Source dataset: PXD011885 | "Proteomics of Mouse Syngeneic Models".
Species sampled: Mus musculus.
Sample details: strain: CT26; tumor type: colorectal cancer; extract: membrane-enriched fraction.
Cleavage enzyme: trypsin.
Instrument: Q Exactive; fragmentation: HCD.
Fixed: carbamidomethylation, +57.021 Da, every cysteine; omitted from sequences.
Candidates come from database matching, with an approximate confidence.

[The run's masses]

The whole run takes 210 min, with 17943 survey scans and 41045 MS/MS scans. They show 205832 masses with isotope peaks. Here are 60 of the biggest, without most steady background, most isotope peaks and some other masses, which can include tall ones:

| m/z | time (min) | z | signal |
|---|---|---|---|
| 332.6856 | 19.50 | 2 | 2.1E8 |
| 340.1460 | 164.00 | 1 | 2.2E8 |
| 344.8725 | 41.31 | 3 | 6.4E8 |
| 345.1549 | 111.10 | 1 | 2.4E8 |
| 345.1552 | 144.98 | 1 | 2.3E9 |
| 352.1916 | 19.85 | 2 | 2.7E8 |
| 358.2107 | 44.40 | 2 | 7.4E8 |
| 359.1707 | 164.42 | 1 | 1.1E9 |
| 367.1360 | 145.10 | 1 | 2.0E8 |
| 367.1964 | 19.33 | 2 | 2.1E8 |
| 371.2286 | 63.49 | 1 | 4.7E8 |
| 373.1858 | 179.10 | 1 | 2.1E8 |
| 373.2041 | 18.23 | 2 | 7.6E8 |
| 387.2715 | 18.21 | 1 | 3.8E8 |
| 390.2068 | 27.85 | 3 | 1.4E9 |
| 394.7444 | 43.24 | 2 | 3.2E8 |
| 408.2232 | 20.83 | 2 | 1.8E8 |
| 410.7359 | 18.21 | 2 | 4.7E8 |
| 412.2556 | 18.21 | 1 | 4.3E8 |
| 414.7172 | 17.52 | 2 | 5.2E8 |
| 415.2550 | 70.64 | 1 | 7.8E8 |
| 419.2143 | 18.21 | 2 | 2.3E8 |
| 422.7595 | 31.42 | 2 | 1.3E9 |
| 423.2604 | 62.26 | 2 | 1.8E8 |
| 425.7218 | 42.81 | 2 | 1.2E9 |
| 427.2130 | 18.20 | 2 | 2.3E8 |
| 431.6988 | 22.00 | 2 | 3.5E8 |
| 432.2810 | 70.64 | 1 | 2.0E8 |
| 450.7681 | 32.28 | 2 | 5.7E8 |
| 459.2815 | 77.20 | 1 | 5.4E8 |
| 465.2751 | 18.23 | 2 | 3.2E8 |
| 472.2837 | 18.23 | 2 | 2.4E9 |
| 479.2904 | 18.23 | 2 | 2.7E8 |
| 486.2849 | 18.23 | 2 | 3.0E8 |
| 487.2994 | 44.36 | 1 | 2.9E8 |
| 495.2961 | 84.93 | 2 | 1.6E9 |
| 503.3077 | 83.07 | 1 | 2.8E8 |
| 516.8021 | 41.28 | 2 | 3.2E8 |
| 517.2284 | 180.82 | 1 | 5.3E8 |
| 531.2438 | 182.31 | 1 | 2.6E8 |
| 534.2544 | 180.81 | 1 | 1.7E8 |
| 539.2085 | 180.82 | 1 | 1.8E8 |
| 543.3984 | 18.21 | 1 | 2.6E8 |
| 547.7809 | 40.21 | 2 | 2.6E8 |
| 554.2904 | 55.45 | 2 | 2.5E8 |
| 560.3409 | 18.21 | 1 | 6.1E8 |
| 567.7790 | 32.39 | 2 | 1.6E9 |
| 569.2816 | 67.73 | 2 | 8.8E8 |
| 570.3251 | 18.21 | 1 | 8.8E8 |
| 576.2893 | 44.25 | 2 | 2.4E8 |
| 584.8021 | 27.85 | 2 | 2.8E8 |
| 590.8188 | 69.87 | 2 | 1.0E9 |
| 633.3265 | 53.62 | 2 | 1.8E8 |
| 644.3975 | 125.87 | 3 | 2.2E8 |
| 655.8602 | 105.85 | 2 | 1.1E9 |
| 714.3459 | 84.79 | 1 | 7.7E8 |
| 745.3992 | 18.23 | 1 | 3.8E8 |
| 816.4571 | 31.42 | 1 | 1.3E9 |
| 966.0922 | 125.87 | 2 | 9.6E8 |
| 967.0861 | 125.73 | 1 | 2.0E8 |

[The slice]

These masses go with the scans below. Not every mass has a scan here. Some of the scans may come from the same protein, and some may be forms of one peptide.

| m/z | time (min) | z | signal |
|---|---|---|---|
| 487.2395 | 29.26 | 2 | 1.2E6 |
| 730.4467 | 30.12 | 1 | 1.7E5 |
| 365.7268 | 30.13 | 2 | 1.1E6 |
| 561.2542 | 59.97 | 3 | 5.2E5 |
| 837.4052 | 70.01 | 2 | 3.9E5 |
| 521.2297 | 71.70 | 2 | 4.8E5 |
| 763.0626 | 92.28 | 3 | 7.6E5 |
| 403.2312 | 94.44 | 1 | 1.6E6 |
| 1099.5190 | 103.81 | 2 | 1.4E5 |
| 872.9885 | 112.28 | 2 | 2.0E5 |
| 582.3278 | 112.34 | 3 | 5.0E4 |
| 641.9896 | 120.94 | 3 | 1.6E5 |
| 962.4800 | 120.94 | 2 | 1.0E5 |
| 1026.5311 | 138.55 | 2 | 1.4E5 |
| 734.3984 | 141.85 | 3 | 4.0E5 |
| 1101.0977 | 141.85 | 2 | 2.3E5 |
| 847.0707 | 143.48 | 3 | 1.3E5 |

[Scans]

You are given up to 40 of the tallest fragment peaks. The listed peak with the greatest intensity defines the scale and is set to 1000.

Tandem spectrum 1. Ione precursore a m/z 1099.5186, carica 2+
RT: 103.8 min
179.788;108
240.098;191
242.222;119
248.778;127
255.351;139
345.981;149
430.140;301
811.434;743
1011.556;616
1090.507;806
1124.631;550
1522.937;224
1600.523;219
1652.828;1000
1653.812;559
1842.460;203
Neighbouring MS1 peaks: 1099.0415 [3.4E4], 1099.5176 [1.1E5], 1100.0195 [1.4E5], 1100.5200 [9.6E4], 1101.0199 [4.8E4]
What it could be:
  QQECPGCDVLSLGTYTTIR	60%
From: Alpha-1,6-mannosyl-glycoprotein 2-beta-N-acetylglucosaminyltransferase (Mgat2, Q921V5), if the peptide is right
Assigned peaks:
* 240.098 = b2-NH3
* 430.140 = int(PGCD)
* 811.434 = y7
* 1011.556 = y9
* 1090.507 = prec-H2O²⁺
* 1124.631 = y10
* 1652.828 = y15

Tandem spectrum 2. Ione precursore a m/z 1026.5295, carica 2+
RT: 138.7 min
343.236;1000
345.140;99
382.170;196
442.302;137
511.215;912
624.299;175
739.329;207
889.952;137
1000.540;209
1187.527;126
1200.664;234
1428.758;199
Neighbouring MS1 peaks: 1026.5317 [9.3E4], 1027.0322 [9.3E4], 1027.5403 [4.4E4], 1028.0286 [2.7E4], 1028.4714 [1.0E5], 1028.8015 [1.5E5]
What it could be:
  LD[-18.0106]GNELDLSLSDLNEVPVK	25%
  LDGNE[-18.0106]LDLSLSDLNEVPVK	10%
The site of the modification is ambiguous.
From: Leucine-rich repeat-containing protein 59 (Lrrc59, Q922Q8), if the peptide is right
Assigned peaks, assuming the first:
* 343.236 = y3
* 382.170 = b4
* 442.302 = y4
* 511.215 = b5
* 624.299 = b6
* 739.329 = b7
* 1000.540 = y9
* 1200.664 = y11
* 1428.758 = y13

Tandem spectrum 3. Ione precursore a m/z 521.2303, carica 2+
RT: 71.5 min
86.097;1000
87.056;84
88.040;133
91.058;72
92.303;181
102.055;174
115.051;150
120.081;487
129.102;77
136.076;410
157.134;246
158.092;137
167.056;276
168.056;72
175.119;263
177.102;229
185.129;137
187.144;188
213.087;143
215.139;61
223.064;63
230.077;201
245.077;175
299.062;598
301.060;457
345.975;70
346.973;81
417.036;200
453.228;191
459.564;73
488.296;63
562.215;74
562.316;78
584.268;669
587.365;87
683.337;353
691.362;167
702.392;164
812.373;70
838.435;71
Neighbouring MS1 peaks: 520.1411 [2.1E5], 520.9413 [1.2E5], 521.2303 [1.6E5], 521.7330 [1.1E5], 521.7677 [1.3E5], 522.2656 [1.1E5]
What it could be:
  GGDEVMFMR	99%
From: Translocation protein SEC63 homolog (Sec63, Q8VHE0)
Assigned peaks:
* 87.056 = a2
* 88.040 = immonium D
* 102.055 = immonium E
* 115.051 = b2
* 120.081 = immonium F
* 158.092 = y1-NH3
* 175.119 = y1
* 230.077 = b3
* 453.228 = y3
* 584.268 = y4
* 683.337 = y5
* 812.373 = y6

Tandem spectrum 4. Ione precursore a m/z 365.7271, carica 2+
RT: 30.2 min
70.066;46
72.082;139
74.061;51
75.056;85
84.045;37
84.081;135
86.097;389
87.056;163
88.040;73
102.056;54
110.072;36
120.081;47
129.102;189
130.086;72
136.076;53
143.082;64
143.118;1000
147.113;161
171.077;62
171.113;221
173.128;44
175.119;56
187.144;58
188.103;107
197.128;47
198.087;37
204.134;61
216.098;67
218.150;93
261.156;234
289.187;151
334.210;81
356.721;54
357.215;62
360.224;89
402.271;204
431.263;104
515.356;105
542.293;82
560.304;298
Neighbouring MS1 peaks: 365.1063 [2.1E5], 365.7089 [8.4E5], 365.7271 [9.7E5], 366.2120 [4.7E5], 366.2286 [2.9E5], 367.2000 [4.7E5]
What it could be:
  NTIIAAK	98%
From: Bifunctional methylenetetrahydrofolate dehydrogenase/cyclohydrolase, mitochondrial (Mthfd2, P18155) (or a close relative)
Assigned peaks:
* 74.061 = immonium T
* 84.081 = immonium K-NH3
* 86.097 = immonium L/I
* 87.056 = a1
* 129.102 = y1-H2O
* 130.086 = y1-NH3
* 147.113 = y1
* 188.103 = a2
* 198.087 = b2-H2O
* 216.098 = b2
* 218.150 = y2
* 289.187 = y3
* 356.721 = prec-H2O²⁺
* 357.215 = prec-NH3²⁺
* 402.271 = y4
* 515.356 = y5

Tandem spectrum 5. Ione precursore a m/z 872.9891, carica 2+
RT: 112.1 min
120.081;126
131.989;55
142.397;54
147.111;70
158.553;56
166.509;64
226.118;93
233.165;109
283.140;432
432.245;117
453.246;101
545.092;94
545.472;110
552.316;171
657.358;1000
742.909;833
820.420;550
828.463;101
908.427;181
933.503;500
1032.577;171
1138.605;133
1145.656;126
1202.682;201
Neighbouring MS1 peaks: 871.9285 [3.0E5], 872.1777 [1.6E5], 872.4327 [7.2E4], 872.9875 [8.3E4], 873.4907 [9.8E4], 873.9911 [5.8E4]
What it could be:
  FLPGQGLVLYPQIGDK	99%
From: Ephrin-B2 (Efnb2, P52800)
Assigned peaks:
* 120.081 = immonium F
* 147.111 = y1
* 226.118 = int(PQ)
* 233.165 = a2
* 283.140 = int(PGQ)
* 432.245 = y4
* 453.246 = int(PGQGL)
* 552.316 = int(PGQGLV)
* 657.358 = y6
* 742.909 = y14²⁺
* 820.420 = y7
* 933.503 = y8
* 1032.577 = y9
* 1145.656 = y10
* 1202.682 = y11

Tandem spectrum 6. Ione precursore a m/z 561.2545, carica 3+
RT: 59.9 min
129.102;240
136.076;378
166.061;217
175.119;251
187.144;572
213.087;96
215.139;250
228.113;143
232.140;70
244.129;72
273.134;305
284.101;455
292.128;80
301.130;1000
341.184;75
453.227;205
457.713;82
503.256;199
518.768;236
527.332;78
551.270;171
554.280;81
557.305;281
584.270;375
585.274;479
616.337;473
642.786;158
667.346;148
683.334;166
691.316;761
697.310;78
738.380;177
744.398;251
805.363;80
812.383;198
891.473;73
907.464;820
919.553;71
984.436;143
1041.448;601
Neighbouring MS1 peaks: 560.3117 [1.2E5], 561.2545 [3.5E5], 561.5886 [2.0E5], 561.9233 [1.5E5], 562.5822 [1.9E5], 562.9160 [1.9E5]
Against scan 3, this peptide measures about 640.30 Da heavier. Recurring here: that scan's y1, y3, y4, y5 and y6.
What it could be:
  YHPDKGGDEVMFMR	99%
From: Translocation protein SEC63 homolog (Sec63, Q8VHE0)
Assigned peaks:
* 136.076 = immonium Y
* 175.119 = y1
* 213.087 = int(PD)
* 244.129 = int(DK)
* 273.134 = a2
* 301.130 = b2
* 341.184 = int(PDK)
* 453.227 = y3
* 584.270 = y4
* 585.274 = y10²⁺
* 642.786 = y11²⁺
* 683.334 = y5
* 691.316 = y12²⁺
* 812.383 = y6
* 984.436 = y8
* 1041.448 = y9

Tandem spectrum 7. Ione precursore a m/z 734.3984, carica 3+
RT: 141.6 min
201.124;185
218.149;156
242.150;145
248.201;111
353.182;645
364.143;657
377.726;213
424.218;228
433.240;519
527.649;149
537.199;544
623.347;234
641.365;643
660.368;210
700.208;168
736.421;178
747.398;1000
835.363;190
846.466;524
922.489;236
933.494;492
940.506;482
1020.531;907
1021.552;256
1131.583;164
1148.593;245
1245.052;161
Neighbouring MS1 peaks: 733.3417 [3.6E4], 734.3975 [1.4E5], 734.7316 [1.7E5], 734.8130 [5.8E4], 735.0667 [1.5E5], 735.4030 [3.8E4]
What it could be:
  QQLASLIADLQSSVSNLSQAK	99%
From: Nuclear mitotic apparatus protein 1 (Numa1, E9Q7G0)
Assigned peaks:
* 201.124 = y2-NH3
* 218.149 = y2
* 242.150 = int(QL)
* 353.182 = b3-NH3
* 424.218 = b4-NH3
* 433.240 = y4
* 623.347 = b6-H2O
* 641.365 = b6
* 660.368 = y6
* 747.398 = y7
* 846.466 = y8
* 922.489 = b9-H2O
* 933.494 = y9
* 940.506 = b9
* 1020.531 = y10
* 1148.593 = y11

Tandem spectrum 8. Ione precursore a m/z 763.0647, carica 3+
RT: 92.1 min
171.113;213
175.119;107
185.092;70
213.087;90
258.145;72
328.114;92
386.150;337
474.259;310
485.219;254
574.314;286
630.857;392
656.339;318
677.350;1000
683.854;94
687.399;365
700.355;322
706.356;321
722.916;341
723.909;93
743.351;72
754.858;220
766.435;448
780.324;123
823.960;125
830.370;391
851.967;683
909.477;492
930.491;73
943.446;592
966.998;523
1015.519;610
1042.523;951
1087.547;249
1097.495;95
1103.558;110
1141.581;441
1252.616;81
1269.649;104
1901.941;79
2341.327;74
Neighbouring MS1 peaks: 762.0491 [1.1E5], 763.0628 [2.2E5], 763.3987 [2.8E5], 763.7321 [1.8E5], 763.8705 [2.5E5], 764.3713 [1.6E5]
What it could be:
  LGSPDDGNSALLSLPGYRPTTR	99%
From: Nuclear mitotic apparatus protein 1 (Numa1, E9Q7G0)
Assigned peaks:
* 171.113 = b2
* 175.119 = y1
* 185.092 = int(SP)
* 213.087 = int(PD)
* 258.145 = b3
* 328.114 = int(PDD)
* 574.314 = y10²⁺
* 630.857 = y11²⁺
* 677.350 = y19³⁺
* 687.399 = y12²⁺
* 706.356 = y20³⁺
* 722.916 = y13²⁺
* 766.435 = y14²⁺
* 851.967 = y16²⁺
* 909.477 = y17²⁺
* 966.998 = y18²⁺
* 1015.519 = y19²⁺
* 1087.547 = y21²⁺
Probable co-eluting peptide: CPQVVISFYEER, 2+, precursor 763.87. Ions: b3 386.150, b4 485.219, y6 830.370, y7 943.446, y8 1042.523, y10 1269.649

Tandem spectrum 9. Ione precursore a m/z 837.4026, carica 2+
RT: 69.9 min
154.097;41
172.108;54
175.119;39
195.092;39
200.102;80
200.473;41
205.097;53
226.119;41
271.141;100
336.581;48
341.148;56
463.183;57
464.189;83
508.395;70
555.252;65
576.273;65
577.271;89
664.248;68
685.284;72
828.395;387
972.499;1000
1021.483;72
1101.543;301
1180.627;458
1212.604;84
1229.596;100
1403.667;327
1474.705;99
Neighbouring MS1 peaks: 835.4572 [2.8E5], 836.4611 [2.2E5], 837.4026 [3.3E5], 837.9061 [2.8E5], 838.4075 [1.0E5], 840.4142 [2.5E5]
What it could be:
  QAASSQEPSELEELR	90%
From: Nuclear mitotic apparatus protein 1 (Numa1, E9Q7G0)
Assigned peaks:
* 172.108 = a2
* 175.119 = y1
* 200.102 = b2
* 271.141 = b3
* 341.148 = b4-NH3
* 555.252 = b6-H2O
* 685.284 = b7-NH3
* 828.395 = prec-H2O²⁺
* 972.499 = y8
* 1101.543 = y9
* 1229.596 = y10
* 1403.667 = y12
* 1474.705 = y13

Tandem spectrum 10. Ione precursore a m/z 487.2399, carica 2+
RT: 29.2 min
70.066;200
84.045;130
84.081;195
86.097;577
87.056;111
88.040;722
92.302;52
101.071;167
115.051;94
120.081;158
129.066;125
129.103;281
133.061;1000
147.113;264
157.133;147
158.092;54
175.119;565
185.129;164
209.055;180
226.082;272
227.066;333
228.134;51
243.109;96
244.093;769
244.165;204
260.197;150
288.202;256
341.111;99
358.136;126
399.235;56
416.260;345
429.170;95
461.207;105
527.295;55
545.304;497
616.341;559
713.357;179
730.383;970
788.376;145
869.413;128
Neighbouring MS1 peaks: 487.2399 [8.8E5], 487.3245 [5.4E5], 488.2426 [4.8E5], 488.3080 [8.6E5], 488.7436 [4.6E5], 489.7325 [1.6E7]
What it could be:
  DQNAEQIR	99%
From: Translocation protein SEC63 homolog (Sec63, Q8VHE0)
Assigned peaks:
* 84.045 = immonium E-H2O
* 86.097 = immonium L/I
* 87.056 = immonium N
* 88.040 = a1
* 101.071 = immonium Q
* 158.092 = y1-NH3
* 175.119 = y1
* 226.082 = b2-H2O
* 227.066 = b2-NH3
* 243.109 = int(QN)
* 244.093 = b2
* 288.202 = y2
* 341.111 = b3-NH3
* 358.136 = b3
* 399.235 = y3-NH3
* 416.260 = y3
* 429.170 = b4
* 527.295 = y4-H2O
* 545.304 = y4
* 616.341 = y5
* 713.357 = y6-NH3
* 730.383 = y6

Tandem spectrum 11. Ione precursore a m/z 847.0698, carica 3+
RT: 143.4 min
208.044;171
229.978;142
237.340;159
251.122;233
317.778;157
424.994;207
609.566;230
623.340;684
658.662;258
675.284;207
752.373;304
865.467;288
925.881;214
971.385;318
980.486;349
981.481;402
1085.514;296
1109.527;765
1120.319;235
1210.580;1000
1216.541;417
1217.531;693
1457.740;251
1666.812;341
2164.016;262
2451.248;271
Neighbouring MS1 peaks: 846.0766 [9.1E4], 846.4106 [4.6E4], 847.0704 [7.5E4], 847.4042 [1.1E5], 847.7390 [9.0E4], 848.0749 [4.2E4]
What it could be:
  FMLDHEESLNLTEDLESFLEK	90%
From: Nuclear mitotic apparatus protein 1 (Numa1, E9Q7G0)
Assigned peaks:
* 251.122 = a2
* 623.340 = y5
* 752.373 = y6
* 865.467 = y7
* 971.385 = b8-H2O
* 980.486 = y8
* 981.481 = y8 isotope
* 1109.527 = y9
* 1210.580 = y10
* 1216.541 = b10

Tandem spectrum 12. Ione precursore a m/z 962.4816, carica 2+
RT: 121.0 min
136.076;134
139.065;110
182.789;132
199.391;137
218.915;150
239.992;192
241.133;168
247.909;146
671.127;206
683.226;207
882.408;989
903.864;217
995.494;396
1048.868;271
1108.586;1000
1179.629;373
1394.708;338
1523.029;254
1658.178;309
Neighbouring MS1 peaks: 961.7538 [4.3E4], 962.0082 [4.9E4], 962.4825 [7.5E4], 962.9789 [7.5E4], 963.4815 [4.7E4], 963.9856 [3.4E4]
What it could be:
  LSEEASQALIEAYVNMR	90%
From: DNA replication licensing factor MCM4 (Mcm4, P49717)
Assigned peaks:
* 136.076 = immonium Y
* 882.408 = y7
* 995.494 = y8
* 1108.586 = y9
* 1179.629 = y10
* 1394.708 = y12

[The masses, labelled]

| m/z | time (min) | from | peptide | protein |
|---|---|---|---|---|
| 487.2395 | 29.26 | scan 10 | DQNAEQIR | Sec63 |
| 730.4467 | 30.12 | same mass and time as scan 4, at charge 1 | NTIIAAK | Mthfd2 (or a close relative) |
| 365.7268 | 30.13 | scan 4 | NTIIAAK | Mthfd2 (or a close relative) |
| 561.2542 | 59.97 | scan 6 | YHPDKGGDEVMFMR | Sec63 |
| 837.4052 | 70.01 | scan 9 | QAASSQEPSELEELR | Numa1 |
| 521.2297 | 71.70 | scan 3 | GGDEVMFMR | Sec63 |
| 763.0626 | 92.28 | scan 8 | LGSPDDGNSALLSLPGYRPTTR | Numa1 |
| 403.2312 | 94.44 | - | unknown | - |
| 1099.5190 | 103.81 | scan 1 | QQECPGCDVLSLGTYTTIR (uncertain) | Mgat2, if the peptide is right |
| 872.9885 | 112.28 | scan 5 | FLPGQGLVLYPQIGDK | Efnb2 |
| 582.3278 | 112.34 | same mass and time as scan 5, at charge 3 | FLPGQGLVLYPQIGDK | Efnb2 |
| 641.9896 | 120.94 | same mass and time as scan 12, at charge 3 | LSEEASQALIEAYVNMR | Mcm4 |
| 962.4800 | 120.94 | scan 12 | LSEEASQALIEAYVNMR | Mcm4 |
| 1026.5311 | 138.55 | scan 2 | LD[-18.0106]GNELDLSLSDLNEVPVK (only a guess) | Lrrc59, if the peptide is right |
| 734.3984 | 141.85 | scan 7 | QQLASLIADLQSSVSNLSQAK | Numa1 |
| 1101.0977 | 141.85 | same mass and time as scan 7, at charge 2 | QQLASLIADLQSSVSNLSQAK | Numa1 |
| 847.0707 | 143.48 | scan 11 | FMLDHEESLNLTEDLESFLEK | Numa1 |

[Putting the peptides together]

- Scans 3, 6 and 10: 3 peptides of Translocation protein SEC63 homolog (Sec63, Q8VHE0). These scans cover residues 38-45 and 131-144 of its 760 residues.
- Scans 7, 8, 9 and 11: 4 peptides of Nuclear mitotic apparatus protein 1 (Numa1, E9Q7G0). These scans cover residues 133-153, 266-280, 460-480 and 1842-1863 of its 2094 residues.